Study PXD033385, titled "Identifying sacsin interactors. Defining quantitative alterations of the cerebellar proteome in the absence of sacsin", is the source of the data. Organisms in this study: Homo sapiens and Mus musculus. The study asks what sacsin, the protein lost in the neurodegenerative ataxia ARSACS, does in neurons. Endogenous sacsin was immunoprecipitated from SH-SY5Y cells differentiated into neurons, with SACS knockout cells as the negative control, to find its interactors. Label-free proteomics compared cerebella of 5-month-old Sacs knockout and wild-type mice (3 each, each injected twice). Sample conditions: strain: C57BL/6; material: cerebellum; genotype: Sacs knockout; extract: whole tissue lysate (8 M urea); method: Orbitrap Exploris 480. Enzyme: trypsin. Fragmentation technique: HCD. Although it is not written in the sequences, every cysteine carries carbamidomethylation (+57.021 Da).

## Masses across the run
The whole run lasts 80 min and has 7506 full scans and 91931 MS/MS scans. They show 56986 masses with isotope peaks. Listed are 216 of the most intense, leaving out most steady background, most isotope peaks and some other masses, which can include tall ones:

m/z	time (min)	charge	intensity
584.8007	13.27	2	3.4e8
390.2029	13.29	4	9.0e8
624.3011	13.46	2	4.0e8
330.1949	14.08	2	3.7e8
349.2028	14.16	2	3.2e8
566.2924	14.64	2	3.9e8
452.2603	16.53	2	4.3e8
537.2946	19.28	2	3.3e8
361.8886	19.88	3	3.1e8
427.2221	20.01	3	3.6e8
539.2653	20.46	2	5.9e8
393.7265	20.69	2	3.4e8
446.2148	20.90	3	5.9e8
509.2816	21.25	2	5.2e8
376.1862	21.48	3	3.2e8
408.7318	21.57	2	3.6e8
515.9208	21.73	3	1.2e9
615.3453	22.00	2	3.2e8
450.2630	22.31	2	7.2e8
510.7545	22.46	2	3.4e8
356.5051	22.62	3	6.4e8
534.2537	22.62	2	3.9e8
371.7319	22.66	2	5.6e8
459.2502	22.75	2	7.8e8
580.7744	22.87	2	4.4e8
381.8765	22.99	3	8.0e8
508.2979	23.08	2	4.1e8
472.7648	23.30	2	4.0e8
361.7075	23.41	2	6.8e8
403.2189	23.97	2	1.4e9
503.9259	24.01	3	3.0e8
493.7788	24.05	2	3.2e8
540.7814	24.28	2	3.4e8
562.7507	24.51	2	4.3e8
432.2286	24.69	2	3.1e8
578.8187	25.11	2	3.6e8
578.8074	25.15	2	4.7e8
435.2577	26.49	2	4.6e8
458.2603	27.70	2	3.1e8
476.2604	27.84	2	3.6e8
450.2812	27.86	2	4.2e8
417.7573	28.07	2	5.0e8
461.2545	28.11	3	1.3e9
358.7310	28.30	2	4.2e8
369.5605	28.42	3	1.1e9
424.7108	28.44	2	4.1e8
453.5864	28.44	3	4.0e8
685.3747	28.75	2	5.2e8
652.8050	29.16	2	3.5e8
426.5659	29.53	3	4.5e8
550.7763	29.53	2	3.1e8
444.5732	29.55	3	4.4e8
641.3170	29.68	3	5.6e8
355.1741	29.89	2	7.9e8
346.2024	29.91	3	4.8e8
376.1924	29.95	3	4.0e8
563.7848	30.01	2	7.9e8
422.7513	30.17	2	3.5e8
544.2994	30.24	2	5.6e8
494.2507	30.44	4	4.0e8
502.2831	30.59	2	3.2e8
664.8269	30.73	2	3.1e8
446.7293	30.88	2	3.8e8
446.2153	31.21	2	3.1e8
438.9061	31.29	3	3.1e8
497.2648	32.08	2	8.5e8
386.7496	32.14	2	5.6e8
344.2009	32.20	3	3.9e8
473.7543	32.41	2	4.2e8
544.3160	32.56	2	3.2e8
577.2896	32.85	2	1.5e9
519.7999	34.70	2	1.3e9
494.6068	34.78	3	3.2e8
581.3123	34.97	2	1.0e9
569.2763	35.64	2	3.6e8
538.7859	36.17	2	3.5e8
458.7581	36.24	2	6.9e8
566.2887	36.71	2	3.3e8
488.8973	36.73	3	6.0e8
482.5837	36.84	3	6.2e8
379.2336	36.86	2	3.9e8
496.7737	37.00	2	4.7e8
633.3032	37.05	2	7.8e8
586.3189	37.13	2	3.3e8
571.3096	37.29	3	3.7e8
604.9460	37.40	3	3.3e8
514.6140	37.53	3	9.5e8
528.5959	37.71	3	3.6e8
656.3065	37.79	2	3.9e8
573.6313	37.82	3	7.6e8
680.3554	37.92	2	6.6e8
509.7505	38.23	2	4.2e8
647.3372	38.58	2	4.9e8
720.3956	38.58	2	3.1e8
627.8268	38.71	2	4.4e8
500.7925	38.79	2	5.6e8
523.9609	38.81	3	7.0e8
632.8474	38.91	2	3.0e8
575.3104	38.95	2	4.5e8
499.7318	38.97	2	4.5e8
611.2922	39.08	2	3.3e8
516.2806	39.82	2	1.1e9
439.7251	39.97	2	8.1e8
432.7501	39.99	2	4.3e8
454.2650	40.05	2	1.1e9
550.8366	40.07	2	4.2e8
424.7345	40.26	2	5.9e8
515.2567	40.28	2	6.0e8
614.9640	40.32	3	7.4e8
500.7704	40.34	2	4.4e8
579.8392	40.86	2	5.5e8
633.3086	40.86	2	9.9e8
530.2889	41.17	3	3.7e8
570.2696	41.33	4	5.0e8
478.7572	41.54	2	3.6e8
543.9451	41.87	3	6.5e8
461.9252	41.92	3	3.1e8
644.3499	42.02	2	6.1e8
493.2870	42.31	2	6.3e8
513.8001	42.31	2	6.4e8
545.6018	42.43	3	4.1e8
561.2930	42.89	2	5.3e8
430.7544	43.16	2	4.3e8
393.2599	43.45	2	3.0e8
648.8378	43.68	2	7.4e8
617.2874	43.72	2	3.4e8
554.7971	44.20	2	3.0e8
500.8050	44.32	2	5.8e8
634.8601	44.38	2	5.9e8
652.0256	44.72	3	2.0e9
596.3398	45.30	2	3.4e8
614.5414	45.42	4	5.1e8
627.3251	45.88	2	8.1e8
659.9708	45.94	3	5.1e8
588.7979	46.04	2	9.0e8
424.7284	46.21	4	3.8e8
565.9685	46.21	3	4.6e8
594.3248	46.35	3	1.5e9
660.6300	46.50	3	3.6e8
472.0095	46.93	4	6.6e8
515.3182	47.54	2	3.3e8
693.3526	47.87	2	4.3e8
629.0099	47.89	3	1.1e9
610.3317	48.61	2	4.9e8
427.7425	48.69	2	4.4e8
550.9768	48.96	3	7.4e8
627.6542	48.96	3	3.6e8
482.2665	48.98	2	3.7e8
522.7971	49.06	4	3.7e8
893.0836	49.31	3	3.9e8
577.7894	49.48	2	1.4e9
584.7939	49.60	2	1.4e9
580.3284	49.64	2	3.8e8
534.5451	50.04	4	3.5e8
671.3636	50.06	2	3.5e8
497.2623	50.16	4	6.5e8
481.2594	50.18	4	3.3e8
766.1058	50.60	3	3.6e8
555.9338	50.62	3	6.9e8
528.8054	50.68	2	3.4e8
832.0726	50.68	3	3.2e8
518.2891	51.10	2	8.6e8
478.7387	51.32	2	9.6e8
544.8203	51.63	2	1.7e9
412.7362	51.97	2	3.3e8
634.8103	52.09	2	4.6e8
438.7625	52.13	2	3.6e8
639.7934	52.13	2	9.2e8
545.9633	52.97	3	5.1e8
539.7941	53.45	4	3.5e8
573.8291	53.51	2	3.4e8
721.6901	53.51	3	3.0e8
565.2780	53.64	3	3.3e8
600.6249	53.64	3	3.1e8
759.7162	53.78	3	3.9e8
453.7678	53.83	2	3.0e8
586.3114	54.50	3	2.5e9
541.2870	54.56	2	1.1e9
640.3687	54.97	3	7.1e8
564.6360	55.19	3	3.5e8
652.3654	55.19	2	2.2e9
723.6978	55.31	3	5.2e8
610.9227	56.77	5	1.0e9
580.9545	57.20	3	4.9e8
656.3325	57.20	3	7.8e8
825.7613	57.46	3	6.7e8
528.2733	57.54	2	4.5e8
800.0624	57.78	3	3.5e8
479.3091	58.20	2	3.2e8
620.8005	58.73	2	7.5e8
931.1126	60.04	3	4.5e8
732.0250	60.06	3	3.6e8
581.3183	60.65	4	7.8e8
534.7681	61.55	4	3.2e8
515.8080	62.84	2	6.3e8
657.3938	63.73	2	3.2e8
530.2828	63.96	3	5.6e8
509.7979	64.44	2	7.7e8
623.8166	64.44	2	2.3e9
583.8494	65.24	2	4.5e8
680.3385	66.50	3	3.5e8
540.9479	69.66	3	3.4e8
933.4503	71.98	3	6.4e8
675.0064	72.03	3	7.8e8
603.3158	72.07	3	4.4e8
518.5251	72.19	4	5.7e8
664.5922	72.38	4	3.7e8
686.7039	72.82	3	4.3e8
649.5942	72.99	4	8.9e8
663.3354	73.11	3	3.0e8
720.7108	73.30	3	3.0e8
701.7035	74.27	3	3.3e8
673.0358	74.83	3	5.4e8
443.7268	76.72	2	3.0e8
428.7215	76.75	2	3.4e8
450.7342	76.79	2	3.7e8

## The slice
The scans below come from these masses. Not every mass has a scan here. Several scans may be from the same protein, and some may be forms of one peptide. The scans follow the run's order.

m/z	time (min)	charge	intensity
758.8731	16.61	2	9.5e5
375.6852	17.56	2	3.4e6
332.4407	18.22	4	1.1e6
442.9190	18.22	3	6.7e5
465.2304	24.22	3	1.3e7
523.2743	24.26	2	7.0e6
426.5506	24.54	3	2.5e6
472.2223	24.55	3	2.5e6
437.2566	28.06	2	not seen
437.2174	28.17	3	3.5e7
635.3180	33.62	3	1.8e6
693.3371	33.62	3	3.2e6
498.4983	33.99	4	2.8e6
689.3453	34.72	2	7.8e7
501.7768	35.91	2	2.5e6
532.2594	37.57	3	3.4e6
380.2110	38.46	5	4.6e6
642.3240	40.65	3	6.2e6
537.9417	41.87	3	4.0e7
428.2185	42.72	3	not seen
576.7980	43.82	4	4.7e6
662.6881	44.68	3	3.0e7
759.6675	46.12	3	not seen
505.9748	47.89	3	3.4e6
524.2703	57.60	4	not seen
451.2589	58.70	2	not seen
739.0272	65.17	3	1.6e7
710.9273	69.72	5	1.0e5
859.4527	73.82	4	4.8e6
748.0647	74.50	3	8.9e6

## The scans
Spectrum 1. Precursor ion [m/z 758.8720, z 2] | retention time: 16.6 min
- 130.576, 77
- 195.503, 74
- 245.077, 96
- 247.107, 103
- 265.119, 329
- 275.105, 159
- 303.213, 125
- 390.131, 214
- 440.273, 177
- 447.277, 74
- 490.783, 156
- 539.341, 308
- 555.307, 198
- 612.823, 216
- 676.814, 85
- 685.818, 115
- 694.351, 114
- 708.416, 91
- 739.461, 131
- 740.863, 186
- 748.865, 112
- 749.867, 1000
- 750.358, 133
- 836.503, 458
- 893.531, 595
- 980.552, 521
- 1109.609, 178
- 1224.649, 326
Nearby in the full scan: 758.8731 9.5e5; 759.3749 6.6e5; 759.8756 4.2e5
Putative peptide: EYDESGPSIVHRK
Probability: 99%
From: Actin, cytoplasmic 2 (Actg1, P63260) (or a close relative)
Marked peaks: y2 303.213, y3 440.273, y4 539.341, y6 739.461, y7 836.503, y8 893.531, y8 2+ 447.277, y9 980.552, y9 2+ 490.783, y10 1109.609, y10 2+ 555.307, y11 1224.649, y11 2+ 612.823, y12 2+ 694.351, b12 2+ 685.818, b2-H2O 275.105, b3-H2O 390.131, b12-H2O 2+ 676.814, a2 265.119, parent-H2O 2+ 749.867, parent-NH3 2+ 750.358, int(DE) 245.077

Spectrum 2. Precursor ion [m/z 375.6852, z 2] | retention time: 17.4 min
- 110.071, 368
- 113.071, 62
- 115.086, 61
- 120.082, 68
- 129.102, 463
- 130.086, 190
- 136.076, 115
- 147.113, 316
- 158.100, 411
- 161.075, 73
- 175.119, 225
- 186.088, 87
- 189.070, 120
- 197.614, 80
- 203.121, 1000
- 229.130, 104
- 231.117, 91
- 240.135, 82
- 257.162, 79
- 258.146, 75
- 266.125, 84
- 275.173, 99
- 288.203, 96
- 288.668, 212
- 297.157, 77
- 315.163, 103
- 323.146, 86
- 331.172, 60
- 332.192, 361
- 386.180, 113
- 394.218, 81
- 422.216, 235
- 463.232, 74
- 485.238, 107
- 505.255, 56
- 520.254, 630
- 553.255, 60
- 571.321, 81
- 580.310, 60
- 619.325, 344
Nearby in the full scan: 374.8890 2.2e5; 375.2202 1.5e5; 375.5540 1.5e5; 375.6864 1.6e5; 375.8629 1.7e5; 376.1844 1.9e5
Putative peptide: MVGMGQK
Probability: 99%
From: Actin, cytoplasmic 2 (Actg1, P63260) (or a close relative)
Marked peaks: y1 147.113, y2 275.173, y3 332.192, y4 463.232, y5 520.254, y6 619.325, b2 231.117, y1-H2O 129.102, y1-NH3 130.086, y2-H2O 257.162, y2-NH3 258.146, y3-NH3 315.163, a2 203.121, int(GM-CO) 161.075, int(GQ) 186.088, int(GM) 189.070

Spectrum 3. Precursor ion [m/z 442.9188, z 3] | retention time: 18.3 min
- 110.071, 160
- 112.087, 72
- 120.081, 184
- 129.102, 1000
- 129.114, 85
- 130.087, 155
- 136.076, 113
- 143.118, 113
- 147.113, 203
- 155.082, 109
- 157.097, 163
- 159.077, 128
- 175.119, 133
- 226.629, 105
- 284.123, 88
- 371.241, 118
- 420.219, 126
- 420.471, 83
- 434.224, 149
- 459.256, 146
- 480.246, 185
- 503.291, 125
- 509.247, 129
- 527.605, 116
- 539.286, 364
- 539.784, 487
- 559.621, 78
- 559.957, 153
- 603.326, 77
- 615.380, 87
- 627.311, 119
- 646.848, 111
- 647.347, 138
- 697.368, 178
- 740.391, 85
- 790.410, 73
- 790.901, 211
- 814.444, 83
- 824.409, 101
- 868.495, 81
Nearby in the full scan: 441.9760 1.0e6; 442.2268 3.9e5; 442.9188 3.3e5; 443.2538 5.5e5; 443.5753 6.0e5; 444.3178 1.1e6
Putative peptide: RWHFIKPTNK
Probability: 99%
From: RELT-like protein 1 (Rell1, Q8K2J7)
Marked peaks: y1 147.113, y4 459.256, b3 480.246, b4 627.311, b5 740.391, b6 868.495, y1-H2O 129.102, y1-NH3 130.087, a1 129.114, H immonium 110.071, R-NH3 immonium 112.087, F immonium 120.081

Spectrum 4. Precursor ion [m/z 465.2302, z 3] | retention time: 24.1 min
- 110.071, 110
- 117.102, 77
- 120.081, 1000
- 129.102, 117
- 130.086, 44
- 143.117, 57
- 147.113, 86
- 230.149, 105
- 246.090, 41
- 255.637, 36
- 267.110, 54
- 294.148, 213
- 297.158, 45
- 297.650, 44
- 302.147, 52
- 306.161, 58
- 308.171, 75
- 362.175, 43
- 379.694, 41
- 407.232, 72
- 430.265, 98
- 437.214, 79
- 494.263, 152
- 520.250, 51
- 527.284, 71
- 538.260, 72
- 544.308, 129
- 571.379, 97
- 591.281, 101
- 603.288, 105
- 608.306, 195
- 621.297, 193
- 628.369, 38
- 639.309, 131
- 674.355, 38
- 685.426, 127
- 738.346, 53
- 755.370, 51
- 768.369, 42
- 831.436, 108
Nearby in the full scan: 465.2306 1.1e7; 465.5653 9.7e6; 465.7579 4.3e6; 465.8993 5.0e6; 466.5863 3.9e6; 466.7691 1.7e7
Putative peptide: GIHETTFNSIM[Oxidation]K
Probability: 99%
From: Actin, cytoplasmic 2 (Actg1, P63260) (or a close relative)
Marked peaks: y1 147.113, y2 294.148, y3 407.232, y4 494.263, y5 608.306, y6 755.370, b3 308.171, b4 437.214, b5 538.260, b6 639.309, y1-H2O 129.102, y1-NH3 130.086, y2-CH4SO 230.149, y4-CH4SO 430.265, y5-CH4SO 544.308, y5-NH3 591.281, y6-NH3 738.346, y10-H2O 2+ 603.288, b5-H2O 520.250, b6-H2O 621.297, b7-H2O 768.369, a2 143.117, int(HE) 267.110, H immonium 110.071, F immonium 120.081

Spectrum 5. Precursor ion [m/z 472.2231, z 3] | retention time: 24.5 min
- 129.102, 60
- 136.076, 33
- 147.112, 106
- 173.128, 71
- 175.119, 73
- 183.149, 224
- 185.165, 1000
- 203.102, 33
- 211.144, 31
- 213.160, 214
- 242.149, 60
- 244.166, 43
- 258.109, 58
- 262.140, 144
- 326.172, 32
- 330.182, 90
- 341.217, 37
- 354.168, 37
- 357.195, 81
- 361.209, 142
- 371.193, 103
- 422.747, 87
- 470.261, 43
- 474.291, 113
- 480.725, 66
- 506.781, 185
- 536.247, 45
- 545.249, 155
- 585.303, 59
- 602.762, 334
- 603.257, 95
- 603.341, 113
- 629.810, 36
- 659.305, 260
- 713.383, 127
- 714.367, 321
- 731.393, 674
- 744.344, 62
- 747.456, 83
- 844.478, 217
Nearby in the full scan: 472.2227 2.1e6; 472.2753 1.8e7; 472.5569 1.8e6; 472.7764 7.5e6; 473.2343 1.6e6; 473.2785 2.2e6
Putative peptide: unidentified
Some peaks fit a peptide that may have been co-isolated: VIQEIVDK [z=2] - y1 147.112, b2 213.160, y2 262.140, b3 341.217, y3 361.209, b4 470.261, y4 474.291, y6 731.393, y7 844.478

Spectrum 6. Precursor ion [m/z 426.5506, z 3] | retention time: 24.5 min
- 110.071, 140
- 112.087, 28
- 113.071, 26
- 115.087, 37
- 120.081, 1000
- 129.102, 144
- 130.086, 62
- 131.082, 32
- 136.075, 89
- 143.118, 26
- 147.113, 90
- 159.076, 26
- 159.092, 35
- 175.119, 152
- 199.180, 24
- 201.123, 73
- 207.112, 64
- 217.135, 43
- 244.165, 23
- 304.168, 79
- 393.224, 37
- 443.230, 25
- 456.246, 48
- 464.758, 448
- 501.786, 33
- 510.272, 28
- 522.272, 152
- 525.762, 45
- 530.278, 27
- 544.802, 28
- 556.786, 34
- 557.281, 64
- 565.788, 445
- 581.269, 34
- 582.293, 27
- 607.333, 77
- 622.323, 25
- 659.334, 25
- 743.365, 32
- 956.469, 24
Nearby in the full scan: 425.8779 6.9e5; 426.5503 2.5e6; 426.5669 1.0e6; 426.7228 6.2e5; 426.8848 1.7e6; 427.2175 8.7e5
Putative peptide: FSDLREHFAR
Probability: 99%
From: Exocyst complex component 1 (Exoc1, Q8R3S6)
Marked peaks: y1 175.119, y3 393.224, y4 530.278, y7 2+ 464.758, y8 2+ 522.272, y9 2+ 565.788, y7-NH3 2+ 456.246, y9-H2O 2+ 556.786, a2 207.112, H immonium 110.071, R-NH3 immonium 112.087, F immonium 120.081

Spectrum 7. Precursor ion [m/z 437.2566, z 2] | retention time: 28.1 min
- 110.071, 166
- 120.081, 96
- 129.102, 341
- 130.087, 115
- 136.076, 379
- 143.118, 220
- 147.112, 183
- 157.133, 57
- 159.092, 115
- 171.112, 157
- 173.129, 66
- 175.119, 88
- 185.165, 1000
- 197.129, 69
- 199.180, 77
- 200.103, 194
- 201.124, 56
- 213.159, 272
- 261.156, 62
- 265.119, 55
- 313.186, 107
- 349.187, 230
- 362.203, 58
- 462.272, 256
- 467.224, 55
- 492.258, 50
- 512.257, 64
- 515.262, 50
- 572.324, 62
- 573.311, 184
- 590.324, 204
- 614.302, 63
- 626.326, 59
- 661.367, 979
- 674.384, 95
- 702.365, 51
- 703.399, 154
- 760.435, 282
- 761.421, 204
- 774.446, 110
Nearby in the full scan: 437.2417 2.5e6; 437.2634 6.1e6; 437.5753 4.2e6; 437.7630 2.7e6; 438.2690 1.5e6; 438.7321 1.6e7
Putative peptide: VAIDLTNK
Probability: 99%
From: Platelet-activating factor acetylhydrolase (Pla2g7, Q60963)
Marked peaks: y1 147.112, y2 261.156, y3 362.203, y5 590.324, y6 703.399, y7 774.446, b2 171.112, y1-H2O 129.102, y1-NH3 130.087, a2 143.118

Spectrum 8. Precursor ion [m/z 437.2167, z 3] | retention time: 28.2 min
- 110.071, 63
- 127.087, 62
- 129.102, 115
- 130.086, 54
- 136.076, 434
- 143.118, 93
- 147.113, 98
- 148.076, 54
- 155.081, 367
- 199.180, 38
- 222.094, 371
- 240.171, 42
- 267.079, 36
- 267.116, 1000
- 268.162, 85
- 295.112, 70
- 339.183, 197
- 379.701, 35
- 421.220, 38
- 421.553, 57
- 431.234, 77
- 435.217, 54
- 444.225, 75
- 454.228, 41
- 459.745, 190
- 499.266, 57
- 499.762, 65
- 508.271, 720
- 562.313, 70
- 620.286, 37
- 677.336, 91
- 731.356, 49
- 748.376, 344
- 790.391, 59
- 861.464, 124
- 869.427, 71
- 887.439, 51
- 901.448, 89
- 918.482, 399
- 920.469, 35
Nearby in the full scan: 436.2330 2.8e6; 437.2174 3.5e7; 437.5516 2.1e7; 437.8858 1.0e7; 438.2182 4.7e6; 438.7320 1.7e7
Putative peptide: MYPGIADRMQK
Probability: 50%
Alternative assignments: MYPGLADRMQK, probability 50%
I/L variants: identical fragment masses.
From: Actin, cytoplasmic 2 (Actg1, P63260) (or a close relative)
Marked peaks (best match): y1 147.113, y4 562.313, y5 677.336, y6 748.376, y7 861.464, y7 2+ 431.234, y8 918.482, y8 2+ 459.745, y9 2+ 508.271, y9 3+ 339.183, b2 295.112, y1-H2O 129.102, y1-NH3 130.086, y6-NH3 731.356, y8-NH3 901.448, y9-H2O 2+ 499.266, y9-NH3 2+ 499.762, a2 267.116, int(PG-CO) 127.087, int(PG) 155.081, int(PGIAD) 454.228, Y immonium 136.076

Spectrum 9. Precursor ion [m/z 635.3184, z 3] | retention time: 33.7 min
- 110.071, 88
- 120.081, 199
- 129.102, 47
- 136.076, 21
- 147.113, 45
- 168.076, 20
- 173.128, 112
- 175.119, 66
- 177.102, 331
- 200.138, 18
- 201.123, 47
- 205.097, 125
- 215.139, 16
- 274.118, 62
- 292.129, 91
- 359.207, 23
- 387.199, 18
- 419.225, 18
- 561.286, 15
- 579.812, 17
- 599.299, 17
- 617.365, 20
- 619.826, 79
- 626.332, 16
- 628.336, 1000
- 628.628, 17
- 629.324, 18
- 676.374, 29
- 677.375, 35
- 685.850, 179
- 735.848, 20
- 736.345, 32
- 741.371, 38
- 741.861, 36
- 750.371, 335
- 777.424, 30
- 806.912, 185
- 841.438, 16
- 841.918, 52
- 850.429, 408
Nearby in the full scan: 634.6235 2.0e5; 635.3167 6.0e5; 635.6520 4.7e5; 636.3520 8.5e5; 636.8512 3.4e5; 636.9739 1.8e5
Putative peptide: GFSLEDPQTHANRIYR
Probability: 90%
From: Heat shock protein HSP 90-alpha (Hsp90aa1, P07901)
Marked peaks: y1 175.119, y9 2+ 579.812, y10 2+ 628.336, y11 2+ 685.850, y12 2+ 750.371, y13 2+ 806.912, y14 2+ 850.429, b2 205.097, b3 292.129, y10-NH3 2+ 619.826, y12-H2O 2+ 741.371, y12-NH3 2+ 741.861, y14-NH3 2+ 841.918, b3-H2O 274.118, b4-H2O 387.199, a2 177.102, int(SL-CO) 173.128, int(SL) 201.123, H immonium 110.071, F immonium 120.081, Y immonium 136.076

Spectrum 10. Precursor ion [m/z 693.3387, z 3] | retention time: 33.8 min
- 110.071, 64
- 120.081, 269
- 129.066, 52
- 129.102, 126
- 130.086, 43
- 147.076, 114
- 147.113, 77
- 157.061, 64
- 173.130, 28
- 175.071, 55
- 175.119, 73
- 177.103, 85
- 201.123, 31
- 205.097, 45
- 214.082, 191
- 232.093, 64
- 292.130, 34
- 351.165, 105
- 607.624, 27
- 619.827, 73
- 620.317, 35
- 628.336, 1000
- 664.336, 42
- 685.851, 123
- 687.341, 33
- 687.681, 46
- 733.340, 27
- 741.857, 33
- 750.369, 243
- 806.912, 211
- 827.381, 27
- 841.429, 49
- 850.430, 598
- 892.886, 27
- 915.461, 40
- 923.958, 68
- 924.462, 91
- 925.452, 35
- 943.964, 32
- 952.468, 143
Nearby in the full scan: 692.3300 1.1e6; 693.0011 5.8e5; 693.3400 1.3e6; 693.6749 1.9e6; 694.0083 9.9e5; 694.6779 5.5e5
Against scan 9, the neutral mass is about 174.06 Da heavier. Recurring here: scan 9's y1, y10 2+, y11 2+, y12 2+, y13 2+ and y14 2+.
Putative peptide: SSGFSLEDPQTHANRIYR
Probability: 90%
From: Heat shock protein HSP 90-alpha (Hsp90aa1, P07901)
Marked peaks: y1 175.119, y10 2+ 628.336, y11 2+ 685.851, y12 2+ 750.369, y13 2+ 806.912, y14 2+ 850.430, y15 2+ 923.958, b2 175.071, b3 232.093, y10-NH3 2+ 619.827, y12-NH3 2+ 741.857, y14-H2O 2+ 841.429, y16-NH3 2+ 943.964, b2-H2O 157.061, b3-H2O 214.082, a2 147.076, parent-H2O 3+ 687.341, int(SL-CO) 173.130, int(GF-CO) 177.103, int(SL) 201.123, int(GF) 205.097, int(SGF) 292.130, H immonium 110.071, F immonium 120.081, parent-H2O 3+ isotope 687.681, y15 2+ isotope 924.462

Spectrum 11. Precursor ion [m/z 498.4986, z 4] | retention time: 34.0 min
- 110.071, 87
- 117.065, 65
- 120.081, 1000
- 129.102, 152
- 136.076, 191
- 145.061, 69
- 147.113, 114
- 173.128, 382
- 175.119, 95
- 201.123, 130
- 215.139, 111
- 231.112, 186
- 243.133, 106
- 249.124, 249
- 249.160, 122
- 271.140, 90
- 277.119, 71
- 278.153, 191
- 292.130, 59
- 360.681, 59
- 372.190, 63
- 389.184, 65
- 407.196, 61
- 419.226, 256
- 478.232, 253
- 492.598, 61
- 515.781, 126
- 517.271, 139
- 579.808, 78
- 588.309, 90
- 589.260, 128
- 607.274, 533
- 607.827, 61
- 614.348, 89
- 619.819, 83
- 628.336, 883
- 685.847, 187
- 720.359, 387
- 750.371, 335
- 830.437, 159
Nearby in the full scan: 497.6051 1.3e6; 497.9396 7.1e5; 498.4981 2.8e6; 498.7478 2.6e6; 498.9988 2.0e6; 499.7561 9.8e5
Compared with scan 10, the neutral mass is about 87.03 Da lighter. Recurring here: that scan's y1, y10 2+, y11 2+ and y12 2+. Moved by the same mass: scan 10's b3 to 145.061 (b2 here).
Putative peptide: SGFSLEDPQTHANRIYR
Probability: 99%
From: Heat shock protein HSP 90-alpha (Hsp90aa1, P07901)
Marked peaks: y1 175.119, y8 2+ 515.781, y9 2+ 579.808, y10 2+ 628.336, y10 3+ 419.226, y11 2+ 685.847, y12 2+ 750.371, b2 145.061, b3 292.130, y10-NH3 2+ 619.819, a2 117.065, int(SL-CO) 173.128, int(SL) 201.123, int(LE-CO) 215.139, int(LE) 243.133, H immonium 110.071, F immonium 120.081, Y immonium 136.076

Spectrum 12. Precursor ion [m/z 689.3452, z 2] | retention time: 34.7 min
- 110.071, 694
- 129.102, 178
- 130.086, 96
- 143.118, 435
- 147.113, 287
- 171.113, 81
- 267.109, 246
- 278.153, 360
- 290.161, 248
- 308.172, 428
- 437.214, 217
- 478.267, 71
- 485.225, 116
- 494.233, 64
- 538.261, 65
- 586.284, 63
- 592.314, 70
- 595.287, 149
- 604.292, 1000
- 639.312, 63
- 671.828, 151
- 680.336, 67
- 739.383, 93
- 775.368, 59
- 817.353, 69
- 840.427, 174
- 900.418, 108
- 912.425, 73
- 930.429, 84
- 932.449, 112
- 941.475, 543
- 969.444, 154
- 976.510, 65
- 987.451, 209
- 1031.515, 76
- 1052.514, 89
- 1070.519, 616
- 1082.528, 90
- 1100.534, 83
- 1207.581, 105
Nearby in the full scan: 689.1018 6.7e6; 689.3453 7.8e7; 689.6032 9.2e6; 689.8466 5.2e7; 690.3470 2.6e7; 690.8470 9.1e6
Against scan 4, the neutral mass is about 15.99 Da lighter. Recurring here: scan 4's b3, b4, b5, b6 and y1. Shifted by that mass: scan 4's y2 to 278.153, y4 to 478.267, y5 to 592.314, y6 to 739.383.
Putative peptide: GIHETTFNSIMK
Probability: 99%
From: Actin, cytoplasmic 2 (Actg1, P63260) (or a close relative)
Marked peaks: y1 147.113, y2 278.153, y4 478.267, y5 592.314, y6 739.383, y7 840.427, y8 941.475, y9 1070.519, y10 1207.581, y10 2+ 604.292, b2 171.113, b3 308.172, b4 437.214, b5 538.261, b6 639.312, b8 900.418, b9 987.451, b9 2+ 494.233, b10 1100.534, y1-H2O 129.102, y1-NH3 130.086, y9-H2O 1052.514, y10-H2O 2+ 595.287, b3-H2O 290.161, b9-H2O 969.444, b9-H2O 2+ 485.225, b10-H2O 1082.528, a2 143.118, parent-H2O 2+ 680.336, int(HE) 267.109, H immonium 110.071

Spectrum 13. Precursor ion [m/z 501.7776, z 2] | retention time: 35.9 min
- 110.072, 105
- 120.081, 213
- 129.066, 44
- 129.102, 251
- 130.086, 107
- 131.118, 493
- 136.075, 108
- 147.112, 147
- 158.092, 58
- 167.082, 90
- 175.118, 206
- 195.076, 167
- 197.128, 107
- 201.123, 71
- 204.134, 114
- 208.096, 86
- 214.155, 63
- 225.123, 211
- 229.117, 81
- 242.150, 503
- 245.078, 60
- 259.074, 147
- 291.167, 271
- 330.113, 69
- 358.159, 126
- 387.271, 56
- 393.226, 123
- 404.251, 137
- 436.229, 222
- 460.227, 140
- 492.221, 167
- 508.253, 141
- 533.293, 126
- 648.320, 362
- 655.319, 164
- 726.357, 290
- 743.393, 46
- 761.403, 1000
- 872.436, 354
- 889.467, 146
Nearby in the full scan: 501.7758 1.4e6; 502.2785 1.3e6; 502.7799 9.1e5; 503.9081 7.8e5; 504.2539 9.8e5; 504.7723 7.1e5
Putative peptide: LQIDELSGK
Probability: 99%
From: Microtubule cross-linking factor 1 (Mtcl1, Q3UHU5)
Marked peaks: y1 147.112, y2 204.134, y3 291.167, y4 404.251, y5 533.293, y6 648.320, y7 761.403, y8 889.467, b2 242.150, y1-H2O 129.102, y1-NH3 130.086, y7-H2O 743.393, y8-NH3 872.436, y8-H2O 2+ 436.229, b2-NH3 225.123, a2 214.155, int(LS) 201.123, int(ID) 229.117, int(DE) 245.078, int(IDE) 358.159
Further peaks fit a co-eluting peptide: QM[Oxidation]AFDFAR [z=2] - y1 175.118, y3 393.226, y4 508.253, y5 655.319, y6 726.357

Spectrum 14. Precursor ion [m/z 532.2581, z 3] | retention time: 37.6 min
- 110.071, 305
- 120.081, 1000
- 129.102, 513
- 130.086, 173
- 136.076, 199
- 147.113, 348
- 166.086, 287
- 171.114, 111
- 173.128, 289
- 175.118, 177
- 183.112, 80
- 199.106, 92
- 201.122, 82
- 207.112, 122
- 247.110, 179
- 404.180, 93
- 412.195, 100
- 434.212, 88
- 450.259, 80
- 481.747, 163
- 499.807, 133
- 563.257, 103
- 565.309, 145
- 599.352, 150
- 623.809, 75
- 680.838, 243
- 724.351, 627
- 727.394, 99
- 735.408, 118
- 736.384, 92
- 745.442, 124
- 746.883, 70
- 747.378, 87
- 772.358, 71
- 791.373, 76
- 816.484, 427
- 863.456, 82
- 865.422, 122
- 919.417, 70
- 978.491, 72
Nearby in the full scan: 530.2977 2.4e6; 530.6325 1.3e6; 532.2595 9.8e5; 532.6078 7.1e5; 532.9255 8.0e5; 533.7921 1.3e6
Putative peptide: FSNLRADDIEQMR
Probability: 99%
From: TBC1 domain family member 9B (Tbc1d9b, Q5SVR0)
Marked peaks: y1 175.118, y3 434.212, y4 563.257, y6 791.373, y10 2+ 623.809, y11 2+ 680.838, y12 2+ 724.351, b8 919.417, a2 207.112, F immonium 120.081

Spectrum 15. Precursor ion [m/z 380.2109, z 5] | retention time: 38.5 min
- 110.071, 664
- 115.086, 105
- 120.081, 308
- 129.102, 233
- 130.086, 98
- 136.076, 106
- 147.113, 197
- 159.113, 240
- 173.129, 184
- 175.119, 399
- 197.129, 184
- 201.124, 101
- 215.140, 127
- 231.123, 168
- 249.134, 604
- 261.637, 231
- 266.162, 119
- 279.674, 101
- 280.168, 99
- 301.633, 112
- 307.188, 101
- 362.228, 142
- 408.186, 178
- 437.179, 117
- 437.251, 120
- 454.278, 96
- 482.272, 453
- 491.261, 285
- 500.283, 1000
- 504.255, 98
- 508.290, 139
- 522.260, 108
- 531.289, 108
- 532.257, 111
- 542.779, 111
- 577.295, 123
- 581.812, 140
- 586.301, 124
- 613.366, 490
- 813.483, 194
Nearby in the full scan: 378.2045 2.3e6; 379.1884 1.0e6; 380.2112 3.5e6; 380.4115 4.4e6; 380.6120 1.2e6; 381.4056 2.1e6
Putative peptide: KHLEINPDHSIIET[Dehydrated]LR
Probability: 65%
Alternative assignments: KHLEINPDHSIIE[Dehydrated]TLR, probability 25%
Same sequence; the site is what is uncertain.
From: Heat shock protein HSP 90-alpha (Hsp90aa1, P07901)
Marked peaks (best match): y1 175.119, y4 500.283, y5 613.366, y5 2+ 307.188, y7 813.483, y10 2+ 581.812, b2 266.162, b4 508.290, b9 2+ 542.779, b10 2+ 586.301, y4-H2O 482.272, b2-NH3 249.134, b4-NH3 491.261, b10-H2O 2+ 577.295, int(SI-CO) 173.129, int(T[Dehydrated]L) 197.129, int(SI) 201.124, int(PDHS) 437.179, H immonium 110.071

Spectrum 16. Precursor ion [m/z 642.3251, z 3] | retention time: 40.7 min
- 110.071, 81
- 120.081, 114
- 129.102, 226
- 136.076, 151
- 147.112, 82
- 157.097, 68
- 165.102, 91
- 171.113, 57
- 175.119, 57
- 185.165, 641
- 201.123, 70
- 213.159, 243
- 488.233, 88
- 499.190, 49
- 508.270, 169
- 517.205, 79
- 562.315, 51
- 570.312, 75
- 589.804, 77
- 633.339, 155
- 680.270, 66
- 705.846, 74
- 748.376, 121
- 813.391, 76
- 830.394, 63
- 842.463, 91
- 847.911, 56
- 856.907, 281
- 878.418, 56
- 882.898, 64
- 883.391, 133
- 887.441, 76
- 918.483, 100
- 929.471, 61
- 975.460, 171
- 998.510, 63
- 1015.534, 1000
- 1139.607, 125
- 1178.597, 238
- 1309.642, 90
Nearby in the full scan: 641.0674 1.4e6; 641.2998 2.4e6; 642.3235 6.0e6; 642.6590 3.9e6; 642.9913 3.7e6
Putative peptide: VLSGGTTMYPGIADRMQK
Probability: 50%
Alternative assignments: VLSGGTTMYPGLADRMQK, probability 50%
I/L variants: identical fragment masses.
From: Actin, cytoplasmic 2 (Actg1, P63260) (or a close relative)
Marked peaks (best match): y1 147.112, y4 562.315, y6 748.376, y8 918.483, y9 1015.534, y9 2+ 508.270, y10 1178.597, y10 2+ 589.804, y11 1309.642, y12 2+ 705.846, y15 2+ 813.391, y16 2+ 856.907, b2 213.159, y1-H2O 129.102, y9-NH3 998.510, a2 185.165, int(GI) 171.113, int(LS) 201.123, Y immonium 136.076

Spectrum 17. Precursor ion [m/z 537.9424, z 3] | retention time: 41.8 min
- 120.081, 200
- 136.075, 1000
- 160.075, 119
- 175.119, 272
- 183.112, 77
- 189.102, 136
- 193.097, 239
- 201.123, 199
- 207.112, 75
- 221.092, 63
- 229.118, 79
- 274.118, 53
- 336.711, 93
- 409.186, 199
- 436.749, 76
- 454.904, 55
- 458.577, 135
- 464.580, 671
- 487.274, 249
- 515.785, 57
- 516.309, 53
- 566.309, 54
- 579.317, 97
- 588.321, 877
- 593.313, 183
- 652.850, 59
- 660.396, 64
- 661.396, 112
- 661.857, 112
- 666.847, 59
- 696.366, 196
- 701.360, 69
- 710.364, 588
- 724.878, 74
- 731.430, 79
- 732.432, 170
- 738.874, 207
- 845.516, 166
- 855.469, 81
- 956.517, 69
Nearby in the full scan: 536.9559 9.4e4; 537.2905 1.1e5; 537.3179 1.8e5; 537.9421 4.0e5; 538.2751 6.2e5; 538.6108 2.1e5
Putative peptide: no reliable match

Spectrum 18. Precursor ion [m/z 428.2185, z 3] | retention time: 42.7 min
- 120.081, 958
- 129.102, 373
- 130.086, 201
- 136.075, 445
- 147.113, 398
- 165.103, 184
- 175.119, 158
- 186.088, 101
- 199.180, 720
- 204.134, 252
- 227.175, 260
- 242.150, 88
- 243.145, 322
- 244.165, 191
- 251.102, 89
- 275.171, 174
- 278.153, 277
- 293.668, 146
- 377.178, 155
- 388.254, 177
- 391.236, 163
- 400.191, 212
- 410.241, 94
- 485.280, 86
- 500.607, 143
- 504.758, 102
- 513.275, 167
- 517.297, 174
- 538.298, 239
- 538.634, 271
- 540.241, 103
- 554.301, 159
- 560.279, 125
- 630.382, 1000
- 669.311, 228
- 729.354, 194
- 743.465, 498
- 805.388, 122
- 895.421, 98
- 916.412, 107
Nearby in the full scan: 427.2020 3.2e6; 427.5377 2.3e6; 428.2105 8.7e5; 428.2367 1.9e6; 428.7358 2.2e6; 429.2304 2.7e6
Putative peptide: AGRDLTDYLMK
Probability: 99%
From: Actin, cytoplasmic 2 (Actg1, P63260) (or a close relative)
Marked peaks: y1 147.113, y2 278.153, y3 391.236, y4 554.301, b4 400.191, b5 513.275, b7 729.354, y1-H2O 129.102, y1-NH3 130.086, y6-NH3 2+ 377.178, a5 485.280, Y immonium 136.075

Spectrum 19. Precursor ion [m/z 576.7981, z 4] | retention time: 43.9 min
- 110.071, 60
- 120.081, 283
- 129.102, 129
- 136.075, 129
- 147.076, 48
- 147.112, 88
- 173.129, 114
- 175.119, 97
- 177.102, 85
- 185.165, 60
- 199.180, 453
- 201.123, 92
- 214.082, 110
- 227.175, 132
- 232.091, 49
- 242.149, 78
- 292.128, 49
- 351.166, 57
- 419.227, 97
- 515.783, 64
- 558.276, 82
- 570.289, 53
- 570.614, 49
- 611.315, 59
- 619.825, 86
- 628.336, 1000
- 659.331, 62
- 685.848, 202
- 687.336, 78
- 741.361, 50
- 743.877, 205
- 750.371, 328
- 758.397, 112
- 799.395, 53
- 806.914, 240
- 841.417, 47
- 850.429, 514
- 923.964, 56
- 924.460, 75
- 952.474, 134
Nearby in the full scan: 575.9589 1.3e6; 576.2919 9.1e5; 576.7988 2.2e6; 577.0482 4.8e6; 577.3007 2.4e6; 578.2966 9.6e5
Relative to scan 10, the neutral mass is about 226.17 Da heavier. Recurring here: that scan's y1, y10 2+, y11 2+, y12 2+, y13 2+, y14 2+ and y15 2+.
Putative peptide: LLSSGFSLEDPQTHANRIYR
Probability: 99%
From: Heat shock protein HSP 90-alpha (Hsp90aa1, P07901)
Marked peaks: y1 175.119, y8 2+ 515.783, y10 2+ 628.336, y10 3+ 419.227, y11 2+ 685.848, y12 2+ 750.371, y13 2+ 806.914, y14 2+ 850.429, y15 2+ 923.964, y16 2+ 952.474, b2 227.175, y10-NH3 2+ 619.825, y12-H2O 2+ 741.361, y14-H2O 2+ 841.417, a2 199.180, int(LS-CO) 173.129, int(LS) 201.123, int(SSG-H2O) 214.082, int(SSG) 232.091, int(SGF) 292.128, H immonium 110.071, F immonium 120.081, Y immonium 136.075, y15 2+ isotope 924.460

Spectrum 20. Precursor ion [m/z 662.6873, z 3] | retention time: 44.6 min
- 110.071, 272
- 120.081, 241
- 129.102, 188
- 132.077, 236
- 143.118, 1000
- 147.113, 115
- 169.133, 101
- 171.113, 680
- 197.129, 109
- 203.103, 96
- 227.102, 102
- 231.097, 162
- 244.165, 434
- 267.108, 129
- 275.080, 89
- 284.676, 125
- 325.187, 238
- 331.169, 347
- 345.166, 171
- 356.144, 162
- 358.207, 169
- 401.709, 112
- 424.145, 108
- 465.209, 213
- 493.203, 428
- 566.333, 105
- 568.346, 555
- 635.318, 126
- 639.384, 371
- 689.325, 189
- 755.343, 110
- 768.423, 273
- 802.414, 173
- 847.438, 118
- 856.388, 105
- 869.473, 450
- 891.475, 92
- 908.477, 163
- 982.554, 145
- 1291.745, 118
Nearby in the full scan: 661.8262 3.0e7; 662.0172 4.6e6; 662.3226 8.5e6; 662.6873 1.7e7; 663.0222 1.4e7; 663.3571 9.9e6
Putative peptide: VAPEEHPMLLTEAPLNPK
Probability: 90%
From: a variant or close relative of Actin, cytoplasmic 2 (Actg1, P63260)
Marked peaks: y1 147.113, y2 244.165, y3 358.207, y5 568.346, y5 2+ 284.676, y6 639.384, y7 768.423, y8 869.473, y9 982.554, y16 2+ 908.477, b2 171.113, y1-H2O 129.102, a2 143.118, int(TE-CO) 203.103, int(PE) 227.102, int(TE) 231.097, int(EH) 267.108, int(PLN) 325.187, int(PEE) 356.144, int(PEEH) 493.203, H immonium 110.071

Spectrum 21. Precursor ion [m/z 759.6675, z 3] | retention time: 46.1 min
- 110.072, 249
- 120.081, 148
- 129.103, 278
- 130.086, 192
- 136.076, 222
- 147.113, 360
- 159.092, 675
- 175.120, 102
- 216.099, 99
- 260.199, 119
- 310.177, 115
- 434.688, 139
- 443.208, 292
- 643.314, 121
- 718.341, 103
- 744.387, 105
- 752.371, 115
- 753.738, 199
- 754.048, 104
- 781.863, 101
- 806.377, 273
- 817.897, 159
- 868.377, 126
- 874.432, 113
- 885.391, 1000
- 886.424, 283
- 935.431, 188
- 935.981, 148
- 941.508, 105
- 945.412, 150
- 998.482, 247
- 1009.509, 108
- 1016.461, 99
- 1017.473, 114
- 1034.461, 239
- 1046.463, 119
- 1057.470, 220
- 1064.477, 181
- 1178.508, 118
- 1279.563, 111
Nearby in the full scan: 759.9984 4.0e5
Putative peptide: WTRNPDDITNEEYGEFYK
Probability: 90%
From: Heat shock protein HSP 90-alpha (Hsp90aa1, P07901)
Marked peaks: y1 147.113, y2 310.177, y5 643.314, y6 806.377, y7 935.431, y8 1064.477, y9 1178.508, y10 1279.563, b7 885.391, b7 2+ 443.208, b8 998.482, y1-H2O 129.103, y1-NH3 130.086, y8-H2O 1046.463, b7-NH3 868.377, b7-NH3 2+ 434.688, b17-NH3 2+ 1057.470, int(TN) 216.099, F immonium 120.081, Y immonium 136.076, W immonium 159.092

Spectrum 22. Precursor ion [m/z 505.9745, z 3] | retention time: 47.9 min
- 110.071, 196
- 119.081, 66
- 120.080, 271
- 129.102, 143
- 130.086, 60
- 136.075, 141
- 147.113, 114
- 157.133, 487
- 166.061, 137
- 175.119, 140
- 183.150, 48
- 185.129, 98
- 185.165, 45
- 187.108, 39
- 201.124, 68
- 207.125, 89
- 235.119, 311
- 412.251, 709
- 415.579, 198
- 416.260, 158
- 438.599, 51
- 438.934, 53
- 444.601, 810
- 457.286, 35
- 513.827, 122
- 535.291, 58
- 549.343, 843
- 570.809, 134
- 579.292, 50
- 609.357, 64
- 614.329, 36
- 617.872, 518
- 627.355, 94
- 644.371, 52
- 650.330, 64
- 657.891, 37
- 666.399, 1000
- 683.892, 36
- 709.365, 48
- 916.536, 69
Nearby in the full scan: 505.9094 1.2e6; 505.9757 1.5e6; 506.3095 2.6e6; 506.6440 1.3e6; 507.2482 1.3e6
Putative peptide: ALPHAILRLDLAGR
Probability: 99%
From: Actin, cytoplasmic 2 (Actg1, P63260) (or a close relative)
Marked peaks: y1 175.119, y4 416.260, y6 644.371, y8 2+ 457.286, y9 2+ 513.827, y10 2+ 549.343, y11 2+ 617.872, y11 3+ 412.251, y12 2+ 666.399, y12 3+ 444.601, b2 185.129, y11-NH3 2+ 609.357, y12-NH3 2+ 657.891, a2 157.133, int(PH-CO) 207.125, int(PH) 235.119, H immonium 110.071

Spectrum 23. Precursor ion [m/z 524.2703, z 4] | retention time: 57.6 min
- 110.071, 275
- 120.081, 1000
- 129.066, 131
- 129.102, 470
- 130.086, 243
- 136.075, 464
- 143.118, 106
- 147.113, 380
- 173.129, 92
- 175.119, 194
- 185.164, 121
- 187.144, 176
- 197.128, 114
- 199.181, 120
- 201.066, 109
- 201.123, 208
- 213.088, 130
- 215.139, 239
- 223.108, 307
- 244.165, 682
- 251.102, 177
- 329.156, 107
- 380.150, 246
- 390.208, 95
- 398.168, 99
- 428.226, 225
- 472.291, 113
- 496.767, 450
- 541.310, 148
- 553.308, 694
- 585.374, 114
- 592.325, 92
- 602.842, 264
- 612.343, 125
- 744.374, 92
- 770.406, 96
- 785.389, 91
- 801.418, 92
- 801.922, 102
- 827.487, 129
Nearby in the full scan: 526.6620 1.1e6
Putative peptide: SYELPDGQVITIGNERFR
Probability: 90%
From: Actin, cytoplasmic 2 (Actg1, P63260) (or a close relative)
Marked peaks: y1 175.119, y8 2+ 496.767, y9 2+ 553.308, y10 2+ 602.842, y14 2+ 801.418, b2 251.102, a2 223.108, int(IT-CO) 187.144, int(IT-H2O) 197.128, int(PD) 213.088, int(IT) 215.139, int(PDGQ) 398.168, F immonium 120.081, Y immonium 136.075, y14 2+ isotope 801.922

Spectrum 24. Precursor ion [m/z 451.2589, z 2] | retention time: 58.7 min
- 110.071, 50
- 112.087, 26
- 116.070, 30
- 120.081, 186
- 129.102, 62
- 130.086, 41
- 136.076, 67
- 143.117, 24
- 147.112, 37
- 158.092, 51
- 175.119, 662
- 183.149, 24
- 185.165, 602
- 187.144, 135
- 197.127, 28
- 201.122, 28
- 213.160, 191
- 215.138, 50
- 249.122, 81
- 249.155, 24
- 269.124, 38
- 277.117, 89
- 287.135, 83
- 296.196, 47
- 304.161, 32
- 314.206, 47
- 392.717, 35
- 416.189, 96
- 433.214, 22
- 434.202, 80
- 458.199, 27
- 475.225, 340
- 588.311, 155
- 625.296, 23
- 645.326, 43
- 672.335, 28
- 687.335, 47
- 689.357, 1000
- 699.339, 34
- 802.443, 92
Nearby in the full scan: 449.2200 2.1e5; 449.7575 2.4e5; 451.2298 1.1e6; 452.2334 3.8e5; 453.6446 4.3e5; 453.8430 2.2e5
Putative peptide: VITIGNER
Probability: 99%
From: Actin, cytoplasmic 2 (Actg1, P63260) (or a close relative)
Marked peaks: y1 175.119, y2 304.161, y4 475.225, y5 588.311, y6 689.357, y7 802.443, b2 213.160, b3 314.206, y1-NH3 158.092, y2-NH3 287.135, y4-NH3 458.199, y6-NH3 672.335, y7-H2O 2+ 392.717, b3-H2O 296.196, a2 185.165, int(IT-CO) 187.144, int(IT-H2O) 197.127, int(IT) 215.138, R-NH3 immonium 112.087

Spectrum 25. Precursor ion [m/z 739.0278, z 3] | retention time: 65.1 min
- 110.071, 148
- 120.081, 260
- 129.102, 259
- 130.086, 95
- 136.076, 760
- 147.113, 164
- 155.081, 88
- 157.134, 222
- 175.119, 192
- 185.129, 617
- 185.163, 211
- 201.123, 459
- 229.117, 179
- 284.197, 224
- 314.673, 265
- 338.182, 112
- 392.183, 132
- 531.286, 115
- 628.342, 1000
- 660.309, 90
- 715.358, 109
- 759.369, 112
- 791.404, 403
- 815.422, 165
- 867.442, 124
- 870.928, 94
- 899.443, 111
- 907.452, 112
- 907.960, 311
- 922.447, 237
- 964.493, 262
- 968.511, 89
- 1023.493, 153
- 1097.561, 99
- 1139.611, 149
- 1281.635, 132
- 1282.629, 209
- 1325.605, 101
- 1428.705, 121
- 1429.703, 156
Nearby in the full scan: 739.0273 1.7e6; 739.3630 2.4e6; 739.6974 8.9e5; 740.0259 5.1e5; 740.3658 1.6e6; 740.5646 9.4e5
Putative peptide: DLYANTVLSGGTTMYPGIADR
Probability: 45%
Alternative assignments: DLYANTVLSGGTTMYPGLADR, probability 45%
I/L variants: identical fragment masses.
From: Actin, cytoplasmic 2 (Actg1, P63260) (or a close relative)
Marked peaks (best match): y1 175.119, y5 531.286, y6 628.342, y6 2+ 314.673, y7 791.404, y8 922.447, y9 1023.493, y13 1325.605, b2 229.117, b3 392.183, b6-H2O 660.309, b7-H2O 759.369, a2 201.123, int(PG) 155.081, int(IA-CO) 157.134, int(IA) 185.129, Y immonium 136.076

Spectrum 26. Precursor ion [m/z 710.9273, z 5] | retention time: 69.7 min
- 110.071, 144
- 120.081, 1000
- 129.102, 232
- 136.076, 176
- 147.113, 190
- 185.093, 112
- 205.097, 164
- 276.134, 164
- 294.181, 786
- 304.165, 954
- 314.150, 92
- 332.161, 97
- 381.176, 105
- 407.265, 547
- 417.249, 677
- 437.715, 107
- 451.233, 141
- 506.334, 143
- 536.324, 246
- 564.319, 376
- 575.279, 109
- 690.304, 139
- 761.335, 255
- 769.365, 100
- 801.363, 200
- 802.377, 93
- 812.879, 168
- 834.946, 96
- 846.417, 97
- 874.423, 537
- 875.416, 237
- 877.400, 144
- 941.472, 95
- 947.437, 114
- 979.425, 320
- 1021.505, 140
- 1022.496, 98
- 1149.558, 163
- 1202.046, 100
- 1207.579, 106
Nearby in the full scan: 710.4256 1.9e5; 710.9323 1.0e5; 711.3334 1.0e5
Against scan 12, this peptide measures about 2172.92 Da heavier. Recurring here: scan 12's y1, y8 and y10.
Putative peptide: FRCPEALFQPSFLGM[Oxidation]ESCGIHETTFNSIMK
Probability: 90%
From: Actin, cytoplasmic 2 (Actg1, P63260) (or a close relative)
Marked peaks: y1 147.113, y8 941.472, y10 1207.579, y13 2+ 769.365, y14 2+ 812.879, y15 2+ 877.400, y17 2+ 979.425, y21 3+ 801.363, b5 690.304, b6 761.335, b6 2+ 381.176, b7 874.423, b7 2+ 437.715, b8 1021.505, b9 1149.558, b9 2+ 575.279, y1-H2O 129.102, int(PS) 185.093, int(FQ) 276.134, int(PSF-H2O) 314.150, int(PSF) 332.161, H immonium 110.071, F immonium 120.081

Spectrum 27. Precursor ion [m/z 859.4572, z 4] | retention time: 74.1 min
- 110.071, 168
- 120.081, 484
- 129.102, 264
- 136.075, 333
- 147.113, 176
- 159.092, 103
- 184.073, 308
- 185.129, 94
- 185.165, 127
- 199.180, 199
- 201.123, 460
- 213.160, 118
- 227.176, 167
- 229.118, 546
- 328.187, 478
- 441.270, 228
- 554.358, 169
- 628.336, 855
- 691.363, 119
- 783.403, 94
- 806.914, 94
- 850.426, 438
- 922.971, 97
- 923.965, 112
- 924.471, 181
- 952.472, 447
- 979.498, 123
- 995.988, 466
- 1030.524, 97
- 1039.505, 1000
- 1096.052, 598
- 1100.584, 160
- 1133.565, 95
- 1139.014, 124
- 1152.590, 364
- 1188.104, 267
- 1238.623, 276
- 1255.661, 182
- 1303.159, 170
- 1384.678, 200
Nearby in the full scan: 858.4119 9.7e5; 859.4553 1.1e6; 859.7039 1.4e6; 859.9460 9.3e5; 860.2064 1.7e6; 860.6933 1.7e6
Against scan 19, the neutral mass is about 1130.64 Da heavier. Recurring here: that scan's y10 2+, y13 2+, y14 2+, y15 2+ and y16 2+.
Putative peptide: DLVILLYETALLSSGFSLEDPQTHANRIYR
Probability: 99%
From: Heat shock protein HSP 90-alpha (Hsp90aa1, P07901)
Marked peaks: y10 1255.661, y10 2+ 628.336, y13 2+ 806.914, y14 2+ 850.426, y15 2+ 923.965, y16 2+ 952.472, y17 2+ 995.988, y18 2+ 1039.505, y19 2+ 1096.052, y20 2+ 1152.590, y21 2+ 1188.104, y22 2+ 1238.623, y23 2+ 1303.159, y24 2+ 1384.678, b2 229.118, b3 328.187, b4 441.270, b5 554.358, a2 201.123, int(AL) 185.129, int(LV-CO) 185.165, int(IL-CO) 199.180, int(LV) 213.160, int(IL) 227.176, H immonium 110.071, F immonium 120.081, Y immonium 136.075, y15 2+ isotope 924.471

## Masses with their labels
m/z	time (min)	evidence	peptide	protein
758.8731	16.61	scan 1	EYDESGPSIVHRK	Actg1 (or a close relative)
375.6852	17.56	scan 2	MVGMGQK	Actg1 (or a close relative)
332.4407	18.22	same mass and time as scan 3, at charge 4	RWHFIKPTNK	Rell1
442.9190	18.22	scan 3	RWHFIKPTNK	Rell1
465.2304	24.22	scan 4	GIHETTFNSIM[Oxidation]K	Actg1 (or a close relative)
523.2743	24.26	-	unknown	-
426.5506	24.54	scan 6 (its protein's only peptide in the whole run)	FSDLREHFAR	Exoc1 (rests on one peptide)
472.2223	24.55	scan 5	unknown	-
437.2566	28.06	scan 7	VAIDLTNK	Pla2g7
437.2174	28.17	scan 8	MYPGIADRMQK (I or L uncertain)	Actg1 (or a close relative)
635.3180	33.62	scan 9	GFSLEDPQTHANRIYR	Hsp90aa1
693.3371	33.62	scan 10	SSGFSLEDPQTHANRIYR	Hsp90aa1
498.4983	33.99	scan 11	SGFSLEDPQTHANRIYR	Hsp90aa1
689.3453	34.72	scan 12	GIHETTFNSIMK	Actg1 (or a close relative)
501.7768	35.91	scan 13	LQIDELSGK	Mtcl1
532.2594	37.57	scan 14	FSNLRADDIEQMR	Tbc1d9b
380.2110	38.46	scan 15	KHLEINPDHSIIET[Dehydrated]LR (site uncertain)	Hsp90aa1
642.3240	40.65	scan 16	VLSGGTTMYPGIADRMQK (I or L uncertain)	Actg1 (or a close relative)
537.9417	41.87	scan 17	unknown	-
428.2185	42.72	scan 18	AGRDLTDYLMK	Actg1 (or a close relative)
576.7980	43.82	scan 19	LLSSGFSLEDPQTHANRIYR	Hsp90aa1
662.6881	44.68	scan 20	VAPEEHPMLLTEAPLNPK	a variant or close relative of Actg1
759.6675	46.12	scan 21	WTRNPDDITNEEYGEFYK	Hsp90aa1
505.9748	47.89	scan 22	ALPHAILRLDLAGR	Actg1 (or a close relative)
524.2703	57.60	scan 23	SYELPDGQVITIGNERFR	Actg1 (or a close relative)
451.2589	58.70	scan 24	VITIGNER	Actg1 (or a close relative)
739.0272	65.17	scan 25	DLYANTVLSGGTTMYPGIADR (I or L uncertain)	Actg1 (or a close relative)
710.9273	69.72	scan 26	FRCPEALFQPSFLGM[Oxidation]ESCGIHETTFNSIMK	Actg1 (or a close relative)
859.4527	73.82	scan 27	DLVILLYETALLSSGFSLEDPQTHANRIYR	Hsp90aa1
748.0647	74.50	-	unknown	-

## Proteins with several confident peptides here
- Scans 1, 2, 4, 8, 12, 16, 18, 20, 22, 23, 24, 25 and 26: 12 peptides of Actin, cytoplasmic 2 (Actg1, P63260) or of its close relatives.
- Scans 9, 10, 11, 15, 19, 21 and 27: 7 peptides of Heat shock protein HSP 90-alpha (Hsp90aa1, P07901). These scans cover residues 298-315, 633-648 and 662-691 of its 733 residues.